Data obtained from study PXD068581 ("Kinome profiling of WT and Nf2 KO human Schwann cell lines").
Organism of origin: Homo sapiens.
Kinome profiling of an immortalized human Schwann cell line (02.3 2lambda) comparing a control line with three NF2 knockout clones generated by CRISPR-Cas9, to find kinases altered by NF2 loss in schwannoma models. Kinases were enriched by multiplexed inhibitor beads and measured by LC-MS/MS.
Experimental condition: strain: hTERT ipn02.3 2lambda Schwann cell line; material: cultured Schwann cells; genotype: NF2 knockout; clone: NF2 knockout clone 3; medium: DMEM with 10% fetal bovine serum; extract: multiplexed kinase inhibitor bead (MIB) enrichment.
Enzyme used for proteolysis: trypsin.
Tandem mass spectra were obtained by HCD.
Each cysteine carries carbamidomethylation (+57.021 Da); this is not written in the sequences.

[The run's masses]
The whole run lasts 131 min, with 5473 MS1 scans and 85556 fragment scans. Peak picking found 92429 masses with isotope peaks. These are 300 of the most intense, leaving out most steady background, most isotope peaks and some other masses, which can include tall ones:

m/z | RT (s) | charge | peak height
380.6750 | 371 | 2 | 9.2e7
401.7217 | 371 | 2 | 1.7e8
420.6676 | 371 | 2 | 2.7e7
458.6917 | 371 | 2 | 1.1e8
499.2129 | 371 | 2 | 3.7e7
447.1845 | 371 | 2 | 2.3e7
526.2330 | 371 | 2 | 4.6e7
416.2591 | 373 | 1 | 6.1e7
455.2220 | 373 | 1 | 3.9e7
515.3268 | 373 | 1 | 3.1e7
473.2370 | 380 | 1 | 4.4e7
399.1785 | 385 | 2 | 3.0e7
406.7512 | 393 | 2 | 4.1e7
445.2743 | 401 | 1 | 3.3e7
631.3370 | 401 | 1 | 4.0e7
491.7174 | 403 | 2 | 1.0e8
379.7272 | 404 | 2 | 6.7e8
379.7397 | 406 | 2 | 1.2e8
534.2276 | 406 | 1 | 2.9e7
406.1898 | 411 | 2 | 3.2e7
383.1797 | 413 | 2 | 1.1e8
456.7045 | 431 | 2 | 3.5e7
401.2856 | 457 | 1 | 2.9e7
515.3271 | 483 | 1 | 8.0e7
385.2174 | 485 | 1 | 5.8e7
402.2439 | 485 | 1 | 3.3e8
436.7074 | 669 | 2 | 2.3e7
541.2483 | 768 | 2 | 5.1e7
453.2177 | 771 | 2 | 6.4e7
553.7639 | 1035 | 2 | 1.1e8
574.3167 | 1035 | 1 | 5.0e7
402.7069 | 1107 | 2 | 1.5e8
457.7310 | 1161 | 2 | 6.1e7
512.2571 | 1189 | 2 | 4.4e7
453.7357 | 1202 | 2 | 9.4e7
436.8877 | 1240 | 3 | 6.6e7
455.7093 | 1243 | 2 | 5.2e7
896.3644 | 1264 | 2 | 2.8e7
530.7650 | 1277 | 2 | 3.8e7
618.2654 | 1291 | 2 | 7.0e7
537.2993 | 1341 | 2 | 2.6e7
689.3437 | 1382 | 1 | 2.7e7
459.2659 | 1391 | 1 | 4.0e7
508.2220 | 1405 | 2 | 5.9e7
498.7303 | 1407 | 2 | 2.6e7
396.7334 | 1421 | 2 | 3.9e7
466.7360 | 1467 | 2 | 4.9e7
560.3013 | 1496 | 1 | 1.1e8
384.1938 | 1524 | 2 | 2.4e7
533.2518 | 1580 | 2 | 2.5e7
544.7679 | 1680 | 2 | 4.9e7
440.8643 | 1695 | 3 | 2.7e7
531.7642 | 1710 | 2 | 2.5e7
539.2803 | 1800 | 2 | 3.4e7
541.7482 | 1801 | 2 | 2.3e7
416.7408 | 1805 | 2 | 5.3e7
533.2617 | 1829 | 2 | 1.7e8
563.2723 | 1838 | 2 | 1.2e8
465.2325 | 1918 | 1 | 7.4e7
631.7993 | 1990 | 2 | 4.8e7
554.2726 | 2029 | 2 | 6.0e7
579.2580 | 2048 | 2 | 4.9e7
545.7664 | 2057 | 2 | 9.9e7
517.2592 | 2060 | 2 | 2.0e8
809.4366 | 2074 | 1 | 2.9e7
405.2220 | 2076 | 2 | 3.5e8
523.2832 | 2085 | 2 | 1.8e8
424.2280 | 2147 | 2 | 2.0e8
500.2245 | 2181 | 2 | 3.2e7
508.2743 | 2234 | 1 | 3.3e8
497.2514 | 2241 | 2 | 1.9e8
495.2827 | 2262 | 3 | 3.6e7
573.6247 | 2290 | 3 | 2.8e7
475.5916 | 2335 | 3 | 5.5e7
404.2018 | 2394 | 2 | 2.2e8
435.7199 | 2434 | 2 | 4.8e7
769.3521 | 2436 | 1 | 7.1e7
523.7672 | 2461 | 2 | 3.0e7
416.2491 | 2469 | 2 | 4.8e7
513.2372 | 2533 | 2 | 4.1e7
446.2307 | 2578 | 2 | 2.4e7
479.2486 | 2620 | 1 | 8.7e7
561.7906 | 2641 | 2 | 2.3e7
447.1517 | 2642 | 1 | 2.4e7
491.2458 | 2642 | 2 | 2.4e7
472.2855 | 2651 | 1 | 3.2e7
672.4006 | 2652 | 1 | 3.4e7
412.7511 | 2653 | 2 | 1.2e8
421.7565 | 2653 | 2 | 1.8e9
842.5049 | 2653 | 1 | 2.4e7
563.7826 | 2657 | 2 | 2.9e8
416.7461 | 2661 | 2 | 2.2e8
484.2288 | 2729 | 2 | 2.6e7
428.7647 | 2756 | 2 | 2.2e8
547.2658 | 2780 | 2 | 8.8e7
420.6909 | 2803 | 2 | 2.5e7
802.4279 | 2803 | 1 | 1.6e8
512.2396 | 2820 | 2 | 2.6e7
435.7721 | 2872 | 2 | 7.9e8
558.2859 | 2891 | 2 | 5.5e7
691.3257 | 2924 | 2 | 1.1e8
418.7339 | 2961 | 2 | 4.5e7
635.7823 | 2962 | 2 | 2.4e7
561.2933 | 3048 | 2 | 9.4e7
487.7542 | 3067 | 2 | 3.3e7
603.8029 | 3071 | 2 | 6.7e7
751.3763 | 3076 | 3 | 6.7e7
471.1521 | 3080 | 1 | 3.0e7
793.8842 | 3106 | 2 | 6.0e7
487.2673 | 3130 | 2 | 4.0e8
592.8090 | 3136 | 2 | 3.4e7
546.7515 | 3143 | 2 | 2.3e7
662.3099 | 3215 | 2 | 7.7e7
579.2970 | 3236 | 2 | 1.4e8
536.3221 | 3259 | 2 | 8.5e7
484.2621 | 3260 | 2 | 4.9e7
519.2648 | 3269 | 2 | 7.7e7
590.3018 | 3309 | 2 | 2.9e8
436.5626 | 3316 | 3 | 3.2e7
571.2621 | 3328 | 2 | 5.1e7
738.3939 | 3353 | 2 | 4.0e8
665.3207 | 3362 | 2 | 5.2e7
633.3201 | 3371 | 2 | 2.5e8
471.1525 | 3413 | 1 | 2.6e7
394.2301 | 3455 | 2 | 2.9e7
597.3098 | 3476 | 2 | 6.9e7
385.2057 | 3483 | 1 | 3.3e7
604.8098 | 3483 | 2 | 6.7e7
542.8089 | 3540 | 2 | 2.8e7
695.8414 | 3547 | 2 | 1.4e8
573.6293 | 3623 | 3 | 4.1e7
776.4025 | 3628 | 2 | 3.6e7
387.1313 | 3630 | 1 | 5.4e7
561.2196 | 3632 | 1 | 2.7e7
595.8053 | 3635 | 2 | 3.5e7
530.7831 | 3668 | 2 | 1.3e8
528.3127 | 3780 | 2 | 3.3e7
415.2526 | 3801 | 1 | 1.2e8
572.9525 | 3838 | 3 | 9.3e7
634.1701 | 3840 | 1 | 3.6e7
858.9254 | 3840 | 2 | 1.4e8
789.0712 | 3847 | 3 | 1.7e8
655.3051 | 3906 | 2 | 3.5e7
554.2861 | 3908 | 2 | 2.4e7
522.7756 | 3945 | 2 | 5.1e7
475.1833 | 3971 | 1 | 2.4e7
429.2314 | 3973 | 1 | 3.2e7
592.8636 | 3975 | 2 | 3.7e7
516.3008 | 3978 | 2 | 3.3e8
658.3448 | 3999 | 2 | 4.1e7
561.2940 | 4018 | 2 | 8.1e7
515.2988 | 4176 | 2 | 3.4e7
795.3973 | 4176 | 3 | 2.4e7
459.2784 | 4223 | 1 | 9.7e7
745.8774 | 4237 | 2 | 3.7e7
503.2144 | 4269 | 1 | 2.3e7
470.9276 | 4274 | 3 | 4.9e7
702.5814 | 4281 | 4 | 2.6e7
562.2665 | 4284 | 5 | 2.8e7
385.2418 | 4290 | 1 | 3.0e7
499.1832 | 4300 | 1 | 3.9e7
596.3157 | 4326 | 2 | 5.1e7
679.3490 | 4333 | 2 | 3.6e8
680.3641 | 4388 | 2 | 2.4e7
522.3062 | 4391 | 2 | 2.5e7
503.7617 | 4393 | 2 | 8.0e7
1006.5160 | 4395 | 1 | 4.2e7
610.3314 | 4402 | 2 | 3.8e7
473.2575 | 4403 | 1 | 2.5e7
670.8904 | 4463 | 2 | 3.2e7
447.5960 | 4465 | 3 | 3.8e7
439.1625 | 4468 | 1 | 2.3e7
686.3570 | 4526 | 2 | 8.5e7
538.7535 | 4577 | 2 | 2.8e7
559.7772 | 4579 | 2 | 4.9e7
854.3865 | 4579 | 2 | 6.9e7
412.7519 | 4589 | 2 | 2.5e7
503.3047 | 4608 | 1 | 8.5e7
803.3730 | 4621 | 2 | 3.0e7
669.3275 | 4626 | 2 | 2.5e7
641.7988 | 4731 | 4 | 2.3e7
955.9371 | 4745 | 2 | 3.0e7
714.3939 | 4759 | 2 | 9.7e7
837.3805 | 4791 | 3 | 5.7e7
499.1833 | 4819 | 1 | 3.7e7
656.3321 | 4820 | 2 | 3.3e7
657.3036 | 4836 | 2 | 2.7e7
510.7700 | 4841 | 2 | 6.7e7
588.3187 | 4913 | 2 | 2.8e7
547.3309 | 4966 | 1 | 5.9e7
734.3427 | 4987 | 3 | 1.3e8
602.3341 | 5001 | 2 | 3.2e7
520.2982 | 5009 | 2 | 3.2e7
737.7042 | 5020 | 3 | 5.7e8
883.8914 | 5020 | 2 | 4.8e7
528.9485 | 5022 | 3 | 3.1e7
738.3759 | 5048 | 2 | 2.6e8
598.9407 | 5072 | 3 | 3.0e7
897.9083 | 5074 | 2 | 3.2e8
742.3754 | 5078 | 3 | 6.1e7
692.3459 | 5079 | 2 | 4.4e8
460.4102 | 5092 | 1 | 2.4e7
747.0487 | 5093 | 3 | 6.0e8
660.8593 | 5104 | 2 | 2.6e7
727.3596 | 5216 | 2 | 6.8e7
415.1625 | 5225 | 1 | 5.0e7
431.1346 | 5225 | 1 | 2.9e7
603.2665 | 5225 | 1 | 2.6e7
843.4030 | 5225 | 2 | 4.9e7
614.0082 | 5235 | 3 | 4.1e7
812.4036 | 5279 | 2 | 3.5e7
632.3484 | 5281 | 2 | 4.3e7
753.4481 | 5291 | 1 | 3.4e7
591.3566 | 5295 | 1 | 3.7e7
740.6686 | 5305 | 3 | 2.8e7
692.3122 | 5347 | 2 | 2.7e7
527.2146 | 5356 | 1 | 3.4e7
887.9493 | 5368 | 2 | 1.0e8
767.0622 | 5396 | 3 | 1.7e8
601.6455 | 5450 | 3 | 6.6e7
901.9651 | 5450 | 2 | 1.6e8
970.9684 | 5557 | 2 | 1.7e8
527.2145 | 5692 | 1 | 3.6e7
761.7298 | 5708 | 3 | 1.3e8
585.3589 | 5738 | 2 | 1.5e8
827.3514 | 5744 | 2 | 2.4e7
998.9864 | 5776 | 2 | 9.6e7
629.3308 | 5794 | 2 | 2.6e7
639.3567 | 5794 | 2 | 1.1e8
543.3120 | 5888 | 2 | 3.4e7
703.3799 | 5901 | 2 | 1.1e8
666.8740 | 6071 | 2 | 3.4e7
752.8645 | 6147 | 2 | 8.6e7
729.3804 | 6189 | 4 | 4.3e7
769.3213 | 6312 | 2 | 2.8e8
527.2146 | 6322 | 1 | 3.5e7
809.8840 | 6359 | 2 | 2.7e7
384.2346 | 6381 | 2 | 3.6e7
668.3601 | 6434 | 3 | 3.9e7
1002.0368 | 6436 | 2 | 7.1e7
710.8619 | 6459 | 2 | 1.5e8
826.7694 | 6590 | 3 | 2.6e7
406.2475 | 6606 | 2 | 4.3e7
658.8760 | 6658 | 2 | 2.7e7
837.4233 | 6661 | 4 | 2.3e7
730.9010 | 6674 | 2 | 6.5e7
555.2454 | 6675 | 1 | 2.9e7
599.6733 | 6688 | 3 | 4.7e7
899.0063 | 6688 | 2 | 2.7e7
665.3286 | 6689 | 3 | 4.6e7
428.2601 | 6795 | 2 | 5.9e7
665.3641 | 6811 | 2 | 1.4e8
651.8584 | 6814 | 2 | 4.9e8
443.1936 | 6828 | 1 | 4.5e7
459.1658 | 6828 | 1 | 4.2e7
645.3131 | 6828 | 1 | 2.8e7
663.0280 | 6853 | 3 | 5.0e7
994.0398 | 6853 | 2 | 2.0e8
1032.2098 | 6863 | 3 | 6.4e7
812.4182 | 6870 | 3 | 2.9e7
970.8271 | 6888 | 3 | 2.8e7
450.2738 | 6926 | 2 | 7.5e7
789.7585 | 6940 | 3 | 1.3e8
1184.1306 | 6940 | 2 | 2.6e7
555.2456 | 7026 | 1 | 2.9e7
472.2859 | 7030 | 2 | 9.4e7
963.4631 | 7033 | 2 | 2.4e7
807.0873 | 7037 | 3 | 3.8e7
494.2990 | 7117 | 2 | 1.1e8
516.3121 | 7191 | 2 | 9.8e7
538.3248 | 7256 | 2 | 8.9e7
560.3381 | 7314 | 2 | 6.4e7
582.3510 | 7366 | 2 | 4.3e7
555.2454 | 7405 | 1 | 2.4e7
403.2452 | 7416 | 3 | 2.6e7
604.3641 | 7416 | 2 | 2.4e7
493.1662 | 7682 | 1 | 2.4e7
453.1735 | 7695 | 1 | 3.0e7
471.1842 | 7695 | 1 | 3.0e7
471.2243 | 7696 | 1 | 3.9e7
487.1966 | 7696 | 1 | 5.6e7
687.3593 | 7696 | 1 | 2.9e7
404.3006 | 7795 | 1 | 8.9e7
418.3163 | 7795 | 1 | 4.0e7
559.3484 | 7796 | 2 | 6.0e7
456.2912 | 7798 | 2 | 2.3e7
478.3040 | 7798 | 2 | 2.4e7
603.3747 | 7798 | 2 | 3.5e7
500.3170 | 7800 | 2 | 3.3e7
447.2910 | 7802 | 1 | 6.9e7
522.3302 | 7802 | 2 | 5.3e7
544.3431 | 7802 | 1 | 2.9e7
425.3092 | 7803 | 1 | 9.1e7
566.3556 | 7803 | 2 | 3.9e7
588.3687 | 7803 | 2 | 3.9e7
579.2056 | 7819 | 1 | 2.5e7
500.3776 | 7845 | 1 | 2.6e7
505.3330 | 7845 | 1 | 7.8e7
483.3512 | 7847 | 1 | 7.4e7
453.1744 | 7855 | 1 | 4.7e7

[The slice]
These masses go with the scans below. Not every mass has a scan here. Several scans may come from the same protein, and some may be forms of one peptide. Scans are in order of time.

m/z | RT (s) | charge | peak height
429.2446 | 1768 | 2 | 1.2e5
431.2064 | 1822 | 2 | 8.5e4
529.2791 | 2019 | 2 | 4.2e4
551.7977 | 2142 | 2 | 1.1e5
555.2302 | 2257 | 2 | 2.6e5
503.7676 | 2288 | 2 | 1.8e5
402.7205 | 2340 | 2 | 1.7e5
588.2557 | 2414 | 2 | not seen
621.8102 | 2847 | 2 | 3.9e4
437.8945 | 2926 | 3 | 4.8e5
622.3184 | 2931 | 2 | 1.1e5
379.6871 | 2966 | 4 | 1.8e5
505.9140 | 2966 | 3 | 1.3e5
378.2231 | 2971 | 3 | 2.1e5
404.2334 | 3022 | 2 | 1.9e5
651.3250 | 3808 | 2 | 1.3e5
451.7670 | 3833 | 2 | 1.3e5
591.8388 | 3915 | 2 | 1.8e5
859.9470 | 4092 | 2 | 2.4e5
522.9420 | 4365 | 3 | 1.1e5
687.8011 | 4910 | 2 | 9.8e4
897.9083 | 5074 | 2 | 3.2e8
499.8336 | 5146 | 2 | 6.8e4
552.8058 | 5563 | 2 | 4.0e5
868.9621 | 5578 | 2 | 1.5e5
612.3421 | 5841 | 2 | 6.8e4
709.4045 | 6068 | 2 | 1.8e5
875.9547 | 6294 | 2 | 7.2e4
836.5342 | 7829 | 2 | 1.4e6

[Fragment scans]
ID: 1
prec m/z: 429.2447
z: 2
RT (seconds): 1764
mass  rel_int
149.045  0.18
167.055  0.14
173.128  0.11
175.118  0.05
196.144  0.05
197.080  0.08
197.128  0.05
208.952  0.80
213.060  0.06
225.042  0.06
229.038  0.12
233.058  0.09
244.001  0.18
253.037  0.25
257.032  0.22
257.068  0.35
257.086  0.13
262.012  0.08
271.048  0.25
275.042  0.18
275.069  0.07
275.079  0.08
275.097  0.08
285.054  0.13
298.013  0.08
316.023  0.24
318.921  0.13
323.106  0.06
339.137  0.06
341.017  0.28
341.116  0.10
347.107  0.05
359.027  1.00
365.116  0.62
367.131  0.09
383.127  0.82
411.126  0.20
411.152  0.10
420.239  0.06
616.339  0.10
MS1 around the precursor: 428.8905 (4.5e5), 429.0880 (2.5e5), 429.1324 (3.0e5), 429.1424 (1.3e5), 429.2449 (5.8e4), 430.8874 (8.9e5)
Explained peaks: 175.118 y1 +R, 616.339 y5, 420.239 p-H2O^2
Matches:
* QLAQELR | 85%

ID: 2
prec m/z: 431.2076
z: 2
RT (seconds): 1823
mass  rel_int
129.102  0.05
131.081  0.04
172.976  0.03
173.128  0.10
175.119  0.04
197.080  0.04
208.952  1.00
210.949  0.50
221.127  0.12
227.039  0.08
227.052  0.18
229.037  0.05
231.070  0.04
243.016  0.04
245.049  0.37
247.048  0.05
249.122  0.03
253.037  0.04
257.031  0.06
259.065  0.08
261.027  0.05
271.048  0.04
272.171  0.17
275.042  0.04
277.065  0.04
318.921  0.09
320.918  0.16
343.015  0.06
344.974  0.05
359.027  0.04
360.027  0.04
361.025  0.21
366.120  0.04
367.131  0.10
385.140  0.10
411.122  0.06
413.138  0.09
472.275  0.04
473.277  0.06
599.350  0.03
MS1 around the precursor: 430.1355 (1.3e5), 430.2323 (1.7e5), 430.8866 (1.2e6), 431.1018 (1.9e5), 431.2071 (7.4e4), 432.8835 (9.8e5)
Explained peaks: 175.119 y1 +R, 272.171 y2 +P, 249.122 b2 +TF, 221.127 a2
Matches:
* TFEPDPR | 85%

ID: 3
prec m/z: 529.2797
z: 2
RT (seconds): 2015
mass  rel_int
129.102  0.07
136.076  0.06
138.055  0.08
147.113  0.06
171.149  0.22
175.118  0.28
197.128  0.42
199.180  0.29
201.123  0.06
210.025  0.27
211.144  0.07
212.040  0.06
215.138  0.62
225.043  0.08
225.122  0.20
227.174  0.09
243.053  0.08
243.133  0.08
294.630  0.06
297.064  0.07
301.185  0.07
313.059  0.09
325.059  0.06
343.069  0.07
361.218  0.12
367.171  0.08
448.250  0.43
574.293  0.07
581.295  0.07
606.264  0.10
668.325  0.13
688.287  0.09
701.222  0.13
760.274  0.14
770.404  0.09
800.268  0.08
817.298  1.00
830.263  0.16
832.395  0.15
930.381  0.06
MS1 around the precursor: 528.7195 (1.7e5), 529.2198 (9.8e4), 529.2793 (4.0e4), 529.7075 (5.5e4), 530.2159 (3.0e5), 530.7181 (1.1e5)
Explained peaks: 147.113 y1 +K, 301.185 y3 +PG, 770.404 y8, 129.102 y1-H2O, 668.325 b7-H2O
Matches:
* SSLPTAEAPGK | 45%

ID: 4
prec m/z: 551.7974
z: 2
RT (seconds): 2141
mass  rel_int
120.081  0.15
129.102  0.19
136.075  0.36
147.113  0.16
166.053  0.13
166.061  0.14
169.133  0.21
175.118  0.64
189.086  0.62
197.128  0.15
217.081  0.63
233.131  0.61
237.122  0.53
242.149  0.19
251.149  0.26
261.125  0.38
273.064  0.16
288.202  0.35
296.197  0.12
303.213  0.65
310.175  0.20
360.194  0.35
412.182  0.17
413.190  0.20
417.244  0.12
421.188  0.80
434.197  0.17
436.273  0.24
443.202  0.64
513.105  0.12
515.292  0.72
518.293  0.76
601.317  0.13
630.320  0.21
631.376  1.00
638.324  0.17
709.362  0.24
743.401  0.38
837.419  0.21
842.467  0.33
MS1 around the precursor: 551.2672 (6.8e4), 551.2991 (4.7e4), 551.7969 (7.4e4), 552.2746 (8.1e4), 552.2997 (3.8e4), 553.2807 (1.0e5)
Explained peaks: 175.118 y1 +R, 303.213 y2 +K, 515.292 y4 +PD, 630.320 y5 +D, 743.401 y6 +I, 842.467 y7 +V, 261.125 b2 +M(ox)L, 360.194 b3 +V, 197.128 b2-CH4SO, 296.197 b3-CH4SO, 233.131 a2
Matches:
* M(ox)LVIDPDKR | 99%

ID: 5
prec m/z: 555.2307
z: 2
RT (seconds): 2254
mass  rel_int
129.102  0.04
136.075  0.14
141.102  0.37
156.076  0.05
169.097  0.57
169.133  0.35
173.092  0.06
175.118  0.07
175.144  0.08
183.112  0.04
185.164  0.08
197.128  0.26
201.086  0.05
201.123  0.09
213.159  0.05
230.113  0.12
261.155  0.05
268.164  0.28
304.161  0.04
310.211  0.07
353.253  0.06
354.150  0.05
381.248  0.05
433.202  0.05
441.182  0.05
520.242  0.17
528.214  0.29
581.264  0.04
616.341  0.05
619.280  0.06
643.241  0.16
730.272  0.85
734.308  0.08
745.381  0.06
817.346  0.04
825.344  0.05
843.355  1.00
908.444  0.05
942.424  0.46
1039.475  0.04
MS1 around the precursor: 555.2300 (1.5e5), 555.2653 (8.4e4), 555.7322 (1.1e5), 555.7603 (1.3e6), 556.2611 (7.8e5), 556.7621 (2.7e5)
Explained peaks: 175.118 y1 +R, 304.161 y2 +E, 433.202 y3 +E, 619.280 y4 +W, 734.308 y5 +D, 817.346 y6-CH4SO, 201.123 a2
Matches:
* EVM(ox)DWEER | 90%

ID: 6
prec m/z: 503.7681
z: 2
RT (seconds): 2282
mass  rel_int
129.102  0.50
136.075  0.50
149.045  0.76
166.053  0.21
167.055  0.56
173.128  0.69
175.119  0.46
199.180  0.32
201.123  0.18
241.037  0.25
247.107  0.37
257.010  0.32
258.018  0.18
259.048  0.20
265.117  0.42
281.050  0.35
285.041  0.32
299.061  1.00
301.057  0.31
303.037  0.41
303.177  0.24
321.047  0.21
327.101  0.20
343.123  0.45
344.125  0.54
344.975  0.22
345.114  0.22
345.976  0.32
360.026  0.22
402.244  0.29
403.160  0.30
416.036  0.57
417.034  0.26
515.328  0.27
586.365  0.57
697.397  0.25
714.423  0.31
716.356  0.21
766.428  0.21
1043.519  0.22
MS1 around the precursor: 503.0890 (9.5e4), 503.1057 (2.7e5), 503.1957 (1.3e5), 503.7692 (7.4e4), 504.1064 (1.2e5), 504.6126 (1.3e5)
Explained peaks: 175.119 y1 +R, 303.177 y2 +Q, 402.244 y3 +V, 515.328 y4 +L, 586.365 y5 +A, 714.423 y6 +Q, 697.397 y6-NH3, 403.160 b3-H2O, 265.117 a2, 136.075 imm(Y)
Matches:
* EYQALVQR | 99%

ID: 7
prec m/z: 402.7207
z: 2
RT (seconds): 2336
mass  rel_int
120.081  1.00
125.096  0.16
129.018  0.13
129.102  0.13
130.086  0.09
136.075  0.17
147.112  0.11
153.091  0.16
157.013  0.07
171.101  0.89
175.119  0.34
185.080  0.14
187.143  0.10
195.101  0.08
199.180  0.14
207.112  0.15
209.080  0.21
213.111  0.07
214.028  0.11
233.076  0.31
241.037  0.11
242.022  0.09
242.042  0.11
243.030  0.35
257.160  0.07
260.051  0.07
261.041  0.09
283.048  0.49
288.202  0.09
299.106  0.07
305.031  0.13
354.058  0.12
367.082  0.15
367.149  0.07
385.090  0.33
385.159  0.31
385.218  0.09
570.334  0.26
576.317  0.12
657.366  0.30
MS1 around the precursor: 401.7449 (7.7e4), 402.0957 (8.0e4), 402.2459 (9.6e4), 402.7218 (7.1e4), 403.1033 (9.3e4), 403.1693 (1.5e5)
Explained peaks: 175.119 y1 +R, 288.202 y2 +L, 257.160 y4^2 +PQ, 570.334 y5 +G, 657.366 y6 +S, 207.112 a2, 120.081 imm(F)
Matches:
* FSGPQLR | 99%

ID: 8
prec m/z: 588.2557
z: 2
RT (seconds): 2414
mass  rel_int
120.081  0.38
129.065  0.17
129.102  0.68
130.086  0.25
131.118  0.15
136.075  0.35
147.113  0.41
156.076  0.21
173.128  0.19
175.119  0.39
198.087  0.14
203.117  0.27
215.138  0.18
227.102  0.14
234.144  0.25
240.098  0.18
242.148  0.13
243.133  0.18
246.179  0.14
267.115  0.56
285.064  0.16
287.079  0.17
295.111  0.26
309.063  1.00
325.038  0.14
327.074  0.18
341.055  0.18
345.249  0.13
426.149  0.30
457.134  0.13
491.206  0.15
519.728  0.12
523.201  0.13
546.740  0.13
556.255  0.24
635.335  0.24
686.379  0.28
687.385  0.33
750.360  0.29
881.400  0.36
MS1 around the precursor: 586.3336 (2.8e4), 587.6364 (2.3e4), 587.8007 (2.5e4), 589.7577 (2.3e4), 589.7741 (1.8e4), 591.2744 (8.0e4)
Explained peaks: 147.113 y1 +K, 234.144 y2 +S, 635.335 y7, 750.360 y8 +D, 881.400 y9 +M, 295.111 b2 +M(ox)F, 426.149 b3 +M, 129.102 y1-H2O, 130.086 y1-NH3, 267.115 a2, 556.255 p-CH4SO^2, 120.081 imm(F)
Matches:
* M(ox)FMDSAGSVSK | 99%

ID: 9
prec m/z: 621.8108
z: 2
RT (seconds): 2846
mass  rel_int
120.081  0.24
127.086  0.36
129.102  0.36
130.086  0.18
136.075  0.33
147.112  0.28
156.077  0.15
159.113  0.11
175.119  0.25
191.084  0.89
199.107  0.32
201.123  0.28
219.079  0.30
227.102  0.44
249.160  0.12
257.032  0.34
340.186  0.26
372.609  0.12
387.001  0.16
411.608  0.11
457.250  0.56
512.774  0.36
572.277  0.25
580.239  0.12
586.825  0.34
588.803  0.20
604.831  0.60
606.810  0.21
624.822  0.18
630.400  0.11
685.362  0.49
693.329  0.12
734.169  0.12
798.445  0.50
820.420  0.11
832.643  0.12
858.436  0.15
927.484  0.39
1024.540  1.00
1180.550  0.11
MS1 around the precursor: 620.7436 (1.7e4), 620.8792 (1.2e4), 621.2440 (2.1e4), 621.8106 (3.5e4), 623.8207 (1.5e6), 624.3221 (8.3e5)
Explained peaks: 175.119 y1 +R, 457.250 y4 +QGP, 572.277 y5 +D, 685.362 y6 +I, 798.445 y7 +I, 927.484 y8 +E, 1024.540 y9 +P, 512.774 y9^2, 219.079 b2 +M(ox)A, 191.084 a2, 199.107 PE-CO internal, 227.102 PE internal, 340.186 PEI internal
Matches:
* M(ox)APEIIDQGPR | 99%

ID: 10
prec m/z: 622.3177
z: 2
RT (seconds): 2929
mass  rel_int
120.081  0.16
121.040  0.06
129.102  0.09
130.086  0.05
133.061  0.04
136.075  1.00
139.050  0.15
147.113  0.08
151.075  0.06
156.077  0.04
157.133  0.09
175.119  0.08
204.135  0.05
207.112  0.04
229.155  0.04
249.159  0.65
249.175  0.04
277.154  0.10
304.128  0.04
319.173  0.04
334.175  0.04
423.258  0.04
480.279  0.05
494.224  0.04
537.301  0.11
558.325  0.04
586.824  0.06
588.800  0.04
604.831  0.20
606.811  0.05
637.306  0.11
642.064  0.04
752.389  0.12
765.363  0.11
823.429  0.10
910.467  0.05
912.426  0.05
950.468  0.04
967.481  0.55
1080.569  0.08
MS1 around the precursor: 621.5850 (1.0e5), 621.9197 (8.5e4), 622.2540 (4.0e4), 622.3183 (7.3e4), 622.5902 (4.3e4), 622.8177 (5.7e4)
Explained peaks: 147.113 y1 +K, 423.258 y3 +YL, 480.279 y4 +G, 537.301 y5 +G, 752.389 y7 +SQ, 823.429 y8 +A, 910.467 y9 +S, 967.481 y10 +G, 1080.569 y11 +L, 277.154 b2 +YL, 334.175 b3 +G, 129.102 y1-H2O, 130.086 y1-NH3, 249.159 a2, 136.075 imm(Y)
Matches:
* YLGSASQGGYLK | 99%

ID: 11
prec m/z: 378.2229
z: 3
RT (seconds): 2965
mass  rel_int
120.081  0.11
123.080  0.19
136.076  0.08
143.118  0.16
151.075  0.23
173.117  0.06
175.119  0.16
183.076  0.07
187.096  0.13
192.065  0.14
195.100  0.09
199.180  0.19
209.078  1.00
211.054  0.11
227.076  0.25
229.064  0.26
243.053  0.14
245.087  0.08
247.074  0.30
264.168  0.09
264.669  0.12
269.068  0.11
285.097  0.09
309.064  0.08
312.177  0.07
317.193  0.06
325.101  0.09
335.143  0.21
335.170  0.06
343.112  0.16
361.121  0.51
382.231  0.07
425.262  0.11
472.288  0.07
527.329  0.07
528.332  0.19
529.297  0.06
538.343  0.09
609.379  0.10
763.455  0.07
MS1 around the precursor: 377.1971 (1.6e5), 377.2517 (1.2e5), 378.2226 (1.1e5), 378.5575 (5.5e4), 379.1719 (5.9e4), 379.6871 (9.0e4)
Explained peaks: 175.119 y1 +R, 312.177 y2 +H, 425.262 y3 +L, 538.343 y4 +L, 609.379 y5 +A, 763.455 y7 +GP, 382.231 y7^2, 183.076 b2-NH3
Matches:
* AQGLGPALLHR | 90%

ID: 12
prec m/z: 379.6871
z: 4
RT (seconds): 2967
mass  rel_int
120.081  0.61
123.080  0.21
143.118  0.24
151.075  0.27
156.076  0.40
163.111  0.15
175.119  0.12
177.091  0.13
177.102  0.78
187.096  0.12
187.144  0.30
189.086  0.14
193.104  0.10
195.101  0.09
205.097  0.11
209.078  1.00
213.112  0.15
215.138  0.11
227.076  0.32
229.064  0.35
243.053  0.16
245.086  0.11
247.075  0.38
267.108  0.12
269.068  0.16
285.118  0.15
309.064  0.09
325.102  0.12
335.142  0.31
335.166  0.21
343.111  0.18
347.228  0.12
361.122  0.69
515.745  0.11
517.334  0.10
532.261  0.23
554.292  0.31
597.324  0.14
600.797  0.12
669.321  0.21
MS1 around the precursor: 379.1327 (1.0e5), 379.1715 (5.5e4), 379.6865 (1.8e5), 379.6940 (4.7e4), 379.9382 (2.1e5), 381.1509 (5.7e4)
Explained peaks: 175.119 y1 +R, 532.261 y4 +HYG, 669.321 y5 +H, 335.166 y5^2, 515.745 y8^2 +DFV, 600.797 y10^2 +GI, 120.081 imm(F)
Matches:
* VSEGIDFVHHYGR | 90%

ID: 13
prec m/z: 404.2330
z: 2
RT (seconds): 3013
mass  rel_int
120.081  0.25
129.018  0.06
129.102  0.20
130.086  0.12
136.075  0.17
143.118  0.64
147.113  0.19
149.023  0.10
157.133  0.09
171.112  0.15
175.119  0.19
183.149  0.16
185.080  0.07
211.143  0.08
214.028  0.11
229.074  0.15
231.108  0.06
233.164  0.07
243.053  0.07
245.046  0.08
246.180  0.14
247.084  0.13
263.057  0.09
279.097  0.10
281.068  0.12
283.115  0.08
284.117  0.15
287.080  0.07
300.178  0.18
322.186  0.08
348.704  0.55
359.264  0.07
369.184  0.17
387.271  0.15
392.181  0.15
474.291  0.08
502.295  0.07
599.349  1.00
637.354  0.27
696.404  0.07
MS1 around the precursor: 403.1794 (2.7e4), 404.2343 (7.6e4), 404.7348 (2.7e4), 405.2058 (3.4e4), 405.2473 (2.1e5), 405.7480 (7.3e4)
Explained peaks: 147.113 y1 +K, 246.180 y2 +V, 359.264 y3 +I, 474.291 y4 +D, 637.354 y5 +Y, 171.112 b2 +AV, 129.102 y1-H2O, 130.086 y1-NH3, 143.118 a2, 392.181 YDI internal, 136.075 imm(Y)
Matches:
* AVYDIVK | 99%

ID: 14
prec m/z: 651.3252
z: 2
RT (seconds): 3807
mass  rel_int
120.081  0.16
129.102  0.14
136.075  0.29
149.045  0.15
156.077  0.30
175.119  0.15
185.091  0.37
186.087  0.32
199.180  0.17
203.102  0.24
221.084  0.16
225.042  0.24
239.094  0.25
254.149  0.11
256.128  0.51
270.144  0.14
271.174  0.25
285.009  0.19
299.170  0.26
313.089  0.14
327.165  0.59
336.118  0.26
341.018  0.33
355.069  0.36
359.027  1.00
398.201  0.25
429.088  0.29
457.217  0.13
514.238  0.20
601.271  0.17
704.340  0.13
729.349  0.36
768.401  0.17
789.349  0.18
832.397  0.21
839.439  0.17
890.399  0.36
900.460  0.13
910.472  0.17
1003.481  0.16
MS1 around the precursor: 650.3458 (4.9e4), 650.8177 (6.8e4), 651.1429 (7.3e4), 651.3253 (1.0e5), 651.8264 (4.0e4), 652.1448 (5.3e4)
Explained peaks: 156.077 y1 +H, 457.217 y4 +PGF, 514.238 y5 +G, 601.271 y6 +S, 789.349 y8 +ST, 890.399 y9 +T, 1003.481 y10 +L, 186.087 b3 +GGA, 299.170 b4 +L, 271.174 a4, 120.081 imm(F)
Matches:
* GGALLTSTSGPGFH | 99%

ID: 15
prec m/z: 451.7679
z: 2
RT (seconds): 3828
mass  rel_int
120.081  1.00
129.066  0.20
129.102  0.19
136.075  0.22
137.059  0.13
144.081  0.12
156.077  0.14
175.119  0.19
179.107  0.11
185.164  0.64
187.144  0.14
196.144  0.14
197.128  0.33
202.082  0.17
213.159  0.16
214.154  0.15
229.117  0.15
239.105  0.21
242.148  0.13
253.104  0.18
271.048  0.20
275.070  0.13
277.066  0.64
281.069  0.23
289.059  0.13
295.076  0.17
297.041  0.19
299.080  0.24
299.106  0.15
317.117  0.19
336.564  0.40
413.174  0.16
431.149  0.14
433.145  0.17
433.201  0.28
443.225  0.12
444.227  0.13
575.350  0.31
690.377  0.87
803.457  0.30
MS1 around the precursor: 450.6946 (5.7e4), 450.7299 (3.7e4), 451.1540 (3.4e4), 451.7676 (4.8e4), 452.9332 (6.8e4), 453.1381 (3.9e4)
Explained peaks: 175.119 y1 +R, 575.350 y5, 690.377 y6 +D, 803.457 y7 +L, 213.159 b2 +VL, 185.164 a2
Matches:
* VLDSLLSR | 98%

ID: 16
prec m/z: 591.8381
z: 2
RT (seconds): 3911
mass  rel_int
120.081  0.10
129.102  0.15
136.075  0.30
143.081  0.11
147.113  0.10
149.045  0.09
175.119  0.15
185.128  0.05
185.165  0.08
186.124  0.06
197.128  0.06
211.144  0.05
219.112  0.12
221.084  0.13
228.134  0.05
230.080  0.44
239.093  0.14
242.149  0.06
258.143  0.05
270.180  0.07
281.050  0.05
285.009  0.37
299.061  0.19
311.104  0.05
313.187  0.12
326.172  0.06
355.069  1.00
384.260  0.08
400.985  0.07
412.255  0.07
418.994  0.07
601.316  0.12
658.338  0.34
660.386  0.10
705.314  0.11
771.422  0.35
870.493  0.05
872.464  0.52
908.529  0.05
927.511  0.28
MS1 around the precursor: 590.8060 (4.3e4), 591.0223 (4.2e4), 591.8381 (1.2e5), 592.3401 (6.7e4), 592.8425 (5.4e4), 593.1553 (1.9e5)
Explained peaks: 147.113 y1 +K, 601.316 y5, 658.338 y6 +G, 771.422 y7 +L, 870.493 y8 +V, 927.511 y9 +G, 143.081 b2 +AA, 313.187 b4 +LG, 412.255 b5 +V, 129.102 y1-H2O, 258.143 y2-H2O, 384.260 a5, 242.149 ALG internal, 270.180 LGV internal, 326.172 PEV internal
Matches:
* AALGVLGPEVEK | 99%

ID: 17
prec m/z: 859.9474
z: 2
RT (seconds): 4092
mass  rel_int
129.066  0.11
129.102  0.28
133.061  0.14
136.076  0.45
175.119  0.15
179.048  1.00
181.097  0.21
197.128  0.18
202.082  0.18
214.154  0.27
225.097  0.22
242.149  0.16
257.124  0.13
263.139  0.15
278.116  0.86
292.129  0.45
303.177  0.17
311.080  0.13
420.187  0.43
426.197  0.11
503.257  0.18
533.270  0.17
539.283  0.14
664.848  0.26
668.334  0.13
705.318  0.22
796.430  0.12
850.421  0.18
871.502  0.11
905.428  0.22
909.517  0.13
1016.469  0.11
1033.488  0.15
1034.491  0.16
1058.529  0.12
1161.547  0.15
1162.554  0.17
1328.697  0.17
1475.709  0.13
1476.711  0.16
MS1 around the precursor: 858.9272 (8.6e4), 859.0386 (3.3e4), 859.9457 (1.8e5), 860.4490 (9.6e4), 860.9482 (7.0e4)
Explained peaks: 179.048 y1 +C, 278.116 y2 +V, 1058.529 y11, 292.129 b2 +YQ, 420.187 b3 +Q, 533.270 b4 +L, 871.502 b7 +KPI, 1328.697 b13, 664.848 b13^2, 129.066 GA internal, 202.082 GSG internal, 214.154 QL-CO internal, 242.149 QL internal, 257.124 QQ internal, 136.076 imm(Y)
Matches:
* YQQLKPIGSGAQGIVC | 99%

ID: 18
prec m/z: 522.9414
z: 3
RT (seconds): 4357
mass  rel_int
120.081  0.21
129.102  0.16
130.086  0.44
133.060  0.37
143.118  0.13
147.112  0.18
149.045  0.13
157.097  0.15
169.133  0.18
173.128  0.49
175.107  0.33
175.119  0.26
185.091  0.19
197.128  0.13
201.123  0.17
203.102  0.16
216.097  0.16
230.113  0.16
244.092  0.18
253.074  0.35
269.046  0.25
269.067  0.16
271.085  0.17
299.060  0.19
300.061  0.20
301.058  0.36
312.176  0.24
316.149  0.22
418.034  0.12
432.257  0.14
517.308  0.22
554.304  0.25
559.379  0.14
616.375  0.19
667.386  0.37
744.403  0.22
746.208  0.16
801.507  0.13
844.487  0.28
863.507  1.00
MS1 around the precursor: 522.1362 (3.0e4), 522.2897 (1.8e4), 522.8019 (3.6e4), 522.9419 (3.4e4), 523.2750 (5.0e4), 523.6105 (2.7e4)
Explained peaks: 175.119 y1 +R, 312.176 y2 +H, 554.304 y4 +LE, 667.386 y5 +L, 863.507 y7 +PV, 432.257 y7^2, 203.102 b2 +TT, 185.091 b2-H2O, 175.107 a2, 316.149 DSL internal
Matches:
* TTADDSLPVLLEHR | 90%

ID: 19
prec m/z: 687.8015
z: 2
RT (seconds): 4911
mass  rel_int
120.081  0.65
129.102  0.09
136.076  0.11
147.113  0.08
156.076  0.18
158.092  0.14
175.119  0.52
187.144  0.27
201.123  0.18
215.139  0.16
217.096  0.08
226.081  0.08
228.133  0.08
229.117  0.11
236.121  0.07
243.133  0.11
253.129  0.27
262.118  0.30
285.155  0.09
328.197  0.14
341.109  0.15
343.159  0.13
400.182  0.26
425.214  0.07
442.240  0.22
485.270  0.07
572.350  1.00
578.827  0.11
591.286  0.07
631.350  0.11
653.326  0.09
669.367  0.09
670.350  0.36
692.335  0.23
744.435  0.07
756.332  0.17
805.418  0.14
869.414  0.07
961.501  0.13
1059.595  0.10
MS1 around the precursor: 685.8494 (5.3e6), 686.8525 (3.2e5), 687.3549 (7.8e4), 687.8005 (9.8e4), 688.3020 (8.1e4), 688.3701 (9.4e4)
Explained peaks: 175.119 y1 +R, 756.332 y6, 869.414 y7 +L, 158.092 y1-NH3, 591.286 y5-CH4SO, 692.335 y6-CH4SO, 805.418 y7-CH4SO, 226.081 b2-H2O, 341.109 b3-H2O, 120.081 imm(F)
Matches:
* ENDFLTFDAM(ox)R | 90%

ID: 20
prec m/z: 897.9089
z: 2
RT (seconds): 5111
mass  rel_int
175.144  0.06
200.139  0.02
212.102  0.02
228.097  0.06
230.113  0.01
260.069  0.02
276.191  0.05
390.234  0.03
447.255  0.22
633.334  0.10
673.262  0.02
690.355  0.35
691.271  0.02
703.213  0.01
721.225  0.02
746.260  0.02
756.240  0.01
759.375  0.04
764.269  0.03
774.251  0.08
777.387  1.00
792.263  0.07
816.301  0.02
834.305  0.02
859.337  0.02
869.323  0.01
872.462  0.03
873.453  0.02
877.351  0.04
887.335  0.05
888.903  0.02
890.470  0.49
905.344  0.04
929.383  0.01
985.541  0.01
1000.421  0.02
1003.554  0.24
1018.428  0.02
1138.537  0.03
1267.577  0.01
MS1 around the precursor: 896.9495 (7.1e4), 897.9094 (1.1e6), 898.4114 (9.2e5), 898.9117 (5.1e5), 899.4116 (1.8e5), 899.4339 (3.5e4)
Explained peaks: nothing assigned
Matches: not identified

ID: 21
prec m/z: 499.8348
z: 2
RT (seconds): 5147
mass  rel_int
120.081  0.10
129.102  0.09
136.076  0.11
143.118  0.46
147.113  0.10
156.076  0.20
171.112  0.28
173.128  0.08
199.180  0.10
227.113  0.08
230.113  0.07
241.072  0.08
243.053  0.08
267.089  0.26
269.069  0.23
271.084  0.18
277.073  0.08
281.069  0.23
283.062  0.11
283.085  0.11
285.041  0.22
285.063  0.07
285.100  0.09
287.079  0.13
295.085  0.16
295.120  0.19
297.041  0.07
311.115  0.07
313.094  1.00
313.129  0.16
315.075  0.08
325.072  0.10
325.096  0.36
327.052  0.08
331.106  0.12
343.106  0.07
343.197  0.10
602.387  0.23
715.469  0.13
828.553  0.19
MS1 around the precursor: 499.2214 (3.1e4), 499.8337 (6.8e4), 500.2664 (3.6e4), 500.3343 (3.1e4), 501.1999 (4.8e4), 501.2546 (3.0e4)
Explained peaks: 147.113 y1 +K, 602.387 y5, 715.469 y6 +L, 828.553 y7 +L, 171.112 b2 +AV, 129.102 y1-H2O, 143.118 a2, 343.197 LTQ internal
Matches:
* AVLLTQLIK | 99%

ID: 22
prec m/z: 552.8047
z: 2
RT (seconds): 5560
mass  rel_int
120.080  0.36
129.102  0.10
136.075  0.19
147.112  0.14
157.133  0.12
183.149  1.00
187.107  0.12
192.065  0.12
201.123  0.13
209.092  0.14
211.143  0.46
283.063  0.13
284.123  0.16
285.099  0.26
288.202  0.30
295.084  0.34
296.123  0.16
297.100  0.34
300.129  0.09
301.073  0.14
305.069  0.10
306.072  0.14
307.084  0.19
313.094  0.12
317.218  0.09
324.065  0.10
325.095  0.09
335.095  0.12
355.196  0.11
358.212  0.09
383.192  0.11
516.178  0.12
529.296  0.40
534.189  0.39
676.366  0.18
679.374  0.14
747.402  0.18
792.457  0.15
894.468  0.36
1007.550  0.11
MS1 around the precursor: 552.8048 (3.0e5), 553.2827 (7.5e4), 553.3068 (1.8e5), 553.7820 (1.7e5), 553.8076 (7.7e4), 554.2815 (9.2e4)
Explained peaks: 147.112 y1 +K, 317.218 y3 +AV, 529.296 y5 +PD, 676.366 y6 +F, 747.402 y7 +A, 894.468 y8 +F, 1007.550 y9 +L, 211.143 b2 +PL, 358.212 b3 +F, 129.102 y1-H2O, 183.149 a2, 284.123 PDA internal, 383.192 PDAV internal, 120.080 imm(F)
Matches:
* PLFAFPDAVK | 99%

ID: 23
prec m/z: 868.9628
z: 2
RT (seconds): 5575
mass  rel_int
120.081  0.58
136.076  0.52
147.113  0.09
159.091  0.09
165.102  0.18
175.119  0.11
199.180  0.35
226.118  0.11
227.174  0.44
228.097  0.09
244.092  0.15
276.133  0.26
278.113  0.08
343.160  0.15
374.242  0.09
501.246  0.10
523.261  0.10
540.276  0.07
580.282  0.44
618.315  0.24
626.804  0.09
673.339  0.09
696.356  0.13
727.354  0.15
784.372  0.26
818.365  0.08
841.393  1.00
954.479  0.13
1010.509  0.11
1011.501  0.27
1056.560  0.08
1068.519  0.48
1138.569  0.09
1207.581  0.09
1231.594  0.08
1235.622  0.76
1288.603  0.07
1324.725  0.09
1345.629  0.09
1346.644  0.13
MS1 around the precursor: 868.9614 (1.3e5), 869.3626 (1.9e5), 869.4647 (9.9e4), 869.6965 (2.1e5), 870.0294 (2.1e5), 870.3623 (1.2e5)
Explained peaks: 147.113 y1 +K, 696.356 y6, 1010.509 y9 +TNV, 1138.569 y10 +Q, 1235.622 y11 +P, 618.315 y11^2, 227.174 b2 +IL, 374.242 b3 +F, 1346.644 y12-NH3, 673.339 y12-H2O^2, 199.180 a2, 226.118 QP internal, 276.133 FQ internal, 501.246 FQPQ internal, 540.276 PQTNV internal, 120.081 imm(F), 136.076 imm(Y)
Matches:
* ILFQPQTNVYDSLAK | 99%

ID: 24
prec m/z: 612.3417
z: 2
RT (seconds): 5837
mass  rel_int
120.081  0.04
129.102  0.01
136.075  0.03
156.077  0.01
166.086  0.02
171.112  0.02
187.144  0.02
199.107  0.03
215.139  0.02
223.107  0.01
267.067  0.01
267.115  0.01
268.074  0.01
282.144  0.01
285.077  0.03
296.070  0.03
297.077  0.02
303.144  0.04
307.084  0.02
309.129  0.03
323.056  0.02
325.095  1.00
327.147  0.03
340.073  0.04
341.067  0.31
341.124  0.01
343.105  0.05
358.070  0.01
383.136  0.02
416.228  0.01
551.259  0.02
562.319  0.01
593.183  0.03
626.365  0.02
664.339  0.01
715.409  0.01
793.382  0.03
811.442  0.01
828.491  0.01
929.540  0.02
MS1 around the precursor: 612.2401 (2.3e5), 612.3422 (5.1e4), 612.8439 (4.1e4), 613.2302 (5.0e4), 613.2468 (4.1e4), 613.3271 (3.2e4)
Explained peaks: 166.086 y1 +F, 303.144 y2 +H, 416.228 y3 +L, 626.365 y5 +PI, 811.442 y7 +AN, 199.107 b2 +TP, 282.144 b3-H2O, 171.112 a2, 120.081 imm(F)
Matches:
* TPTIANPILHF | 90%

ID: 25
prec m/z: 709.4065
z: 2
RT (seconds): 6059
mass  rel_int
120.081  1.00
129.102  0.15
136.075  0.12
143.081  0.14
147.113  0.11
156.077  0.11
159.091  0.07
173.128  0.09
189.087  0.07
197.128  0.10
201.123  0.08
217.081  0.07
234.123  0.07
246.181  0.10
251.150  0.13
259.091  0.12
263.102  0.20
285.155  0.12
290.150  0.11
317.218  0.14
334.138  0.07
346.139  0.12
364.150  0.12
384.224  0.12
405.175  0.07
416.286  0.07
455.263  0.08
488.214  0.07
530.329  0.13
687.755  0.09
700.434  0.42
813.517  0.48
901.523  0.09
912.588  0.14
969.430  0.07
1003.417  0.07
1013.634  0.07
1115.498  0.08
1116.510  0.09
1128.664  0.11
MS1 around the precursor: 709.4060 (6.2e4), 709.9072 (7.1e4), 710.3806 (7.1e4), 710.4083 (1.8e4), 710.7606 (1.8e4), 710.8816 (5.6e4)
Explained peaks: 147.113 y1 +K, 246.181 y2 +V, 317.218 y3 +A, 416.286 y4 +V, 530.329 y5 +N, 700.434 y7 +GI, 813.517 y8 +L, 912.588 y9 +V, 1013.634 y10 +T, 1128.664 y11 +D, 143.081 b2 +AA, 290.150 b3 +F, 405.175 b4 +D, 129.102 y1-H2O, 488.214 b5-H2O, 173.128 TV-CO internal, 189.087 DT-CO internal, 201.123 TV internal, 217.081 DT internal, 263.102 FD internal, 285.155 GIN internal, 334.138 AFD internal, 346.139 FDT-H2O internal, 364.150 FDT internal, 384.224 GINV internal, 120.081 imm(F)
Matches:
* AAFDTVLGINVAVK | 99%

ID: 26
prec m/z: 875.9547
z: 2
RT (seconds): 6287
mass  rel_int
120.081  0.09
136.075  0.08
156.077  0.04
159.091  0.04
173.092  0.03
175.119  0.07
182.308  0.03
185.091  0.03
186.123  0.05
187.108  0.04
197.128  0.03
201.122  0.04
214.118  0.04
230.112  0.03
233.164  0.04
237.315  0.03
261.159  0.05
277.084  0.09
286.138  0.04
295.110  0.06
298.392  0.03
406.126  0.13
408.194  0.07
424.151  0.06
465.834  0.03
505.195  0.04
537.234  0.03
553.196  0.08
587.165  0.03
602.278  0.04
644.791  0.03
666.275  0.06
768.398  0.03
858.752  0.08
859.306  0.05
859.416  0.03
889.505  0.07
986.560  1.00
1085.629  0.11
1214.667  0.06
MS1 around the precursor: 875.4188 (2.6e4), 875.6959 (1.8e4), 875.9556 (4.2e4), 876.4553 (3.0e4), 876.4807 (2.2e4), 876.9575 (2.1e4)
Explained peaks: 175.119 y1 +R, 889.505 y9, 986.560 y10 +P, 1085.629 y11 +V, 1214.667 y12 +E, 261.159 b2 +IF, 408.194 b3 +M(ox), 537.234 b4 +E, 666.275 b5 +E, 602.278 b5-CH4SO, 233.164 a2, 197.128 VP internal, 201.122 SL internal, 277.084 M(ox)E internal, 295.110 FM(ox) internal, 406.126 M(ox)EE internal, 424.151 FM(ox)E internal, 505.195 M(ox)EEV internal, 553.196 FM(ox)EE internal, 120.081 imm(F)
Matches:
* IFM(ox)EEVPGGSLSSLLR | 90%

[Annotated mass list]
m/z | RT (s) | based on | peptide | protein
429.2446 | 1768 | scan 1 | QLAQELR | MAP3K6
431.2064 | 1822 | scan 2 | TFEPDPR | MAP3K6
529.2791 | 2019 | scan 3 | SSLPTAEAPGK (only a guess) | SEC24D, if the peptide is right
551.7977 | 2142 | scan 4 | M(ox)LVIDPDKR | MAPK9
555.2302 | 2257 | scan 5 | EVM(ox)DWEER | MAPK9
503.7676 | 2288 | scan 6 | EYQALVQR | MAP3K6
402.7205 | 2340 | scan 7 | FSGPQLR | MAP3K6
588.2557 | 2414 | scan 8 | M(ox)FMDSAGSVSK | ERLIN2
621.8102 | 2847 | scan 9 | M(ox)APEIIDQGPR | MAP3K6 (or a close relative)
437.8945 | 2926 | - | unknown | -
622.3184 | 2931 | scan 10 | YLGSASQGGYLK | MAP3K6
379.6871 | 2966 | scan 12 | VSEGIDFVHHYGR | ERCC2
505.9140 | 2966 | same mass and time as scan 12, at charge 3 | VSEGIDFVHHYGR | ERCC2
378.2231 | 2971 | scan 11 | AQGLGPALLHR | MAP3K6
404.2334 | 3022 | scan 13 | AVYDIVK | ERLIN2
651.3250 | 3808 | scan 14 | GGALLTSTSGPGFH | ERLIN2
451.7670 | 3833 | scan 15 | VLDSLLSR | MAP3K6
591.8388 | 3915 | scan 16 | AALGVLGPEVEK | MAP3K6
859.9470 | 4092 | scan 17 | YQQLKPIGSGAQGIVC | MAPK9
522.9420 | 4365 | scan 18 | TTADDSLPVLLEHR | ALOX12B
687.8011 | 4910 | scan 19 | ENDFLTFDAM(ox)R | ERCC2
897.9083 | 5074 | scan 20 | unknown | -
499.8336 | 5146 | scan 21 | AVLLTQLIK | CDK13
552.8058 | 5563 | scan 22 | PLFAFPDAVK | MAP3K6
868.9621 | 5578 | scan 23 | ILFQPQTNVYDSLAK | SEC24D
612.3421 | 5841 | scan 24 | TPTIANPILHF | ERCC2
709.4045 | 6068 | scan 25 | AAFDTVLGINVAVK | MAPK9
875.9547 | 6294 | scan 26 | IFM(ox)EEVPGGSLSSLLR | MAP3K6
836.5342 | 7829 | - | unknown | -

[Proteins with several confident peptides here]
- Scans 1, 2, 6, 7, 9, 10, 11, 15, 16, 22 and 26: 11 peptides of Mitogen-activated protein kinase kinase kinase 6 (MAP3K6, O95382). These scans cover residues 250-256, 708-735, 814-824, 886-892, 1054-1060, 1068-1088, 1103-1110, 1114-1125 and 1186-1193 of its 1288 residues. 1 of the peptides could also come from a close relative.
- Scans 4, 5, 17 and 25: 4 peptides of Mitogen-activated protein kinase 9 (MAPK9, P45984). These scans cover residues 26-55, 301-309 and 359-366 of its 424 residues.
- Scans 8, 13 and 14: 3 peptides of Erlin-2 (ERLIN2, O94905). These scans cover residues 37-50, 99-105 and 304-314 of its 339 residues.
- Scans 12, 19 and 24: 3 peptides of General transcription and DNA repair factor IIH helicase subunit XPD (ERCC2, P18074). These scans cover residues 425-435, 604-616 and 648-658 of its 760 residues.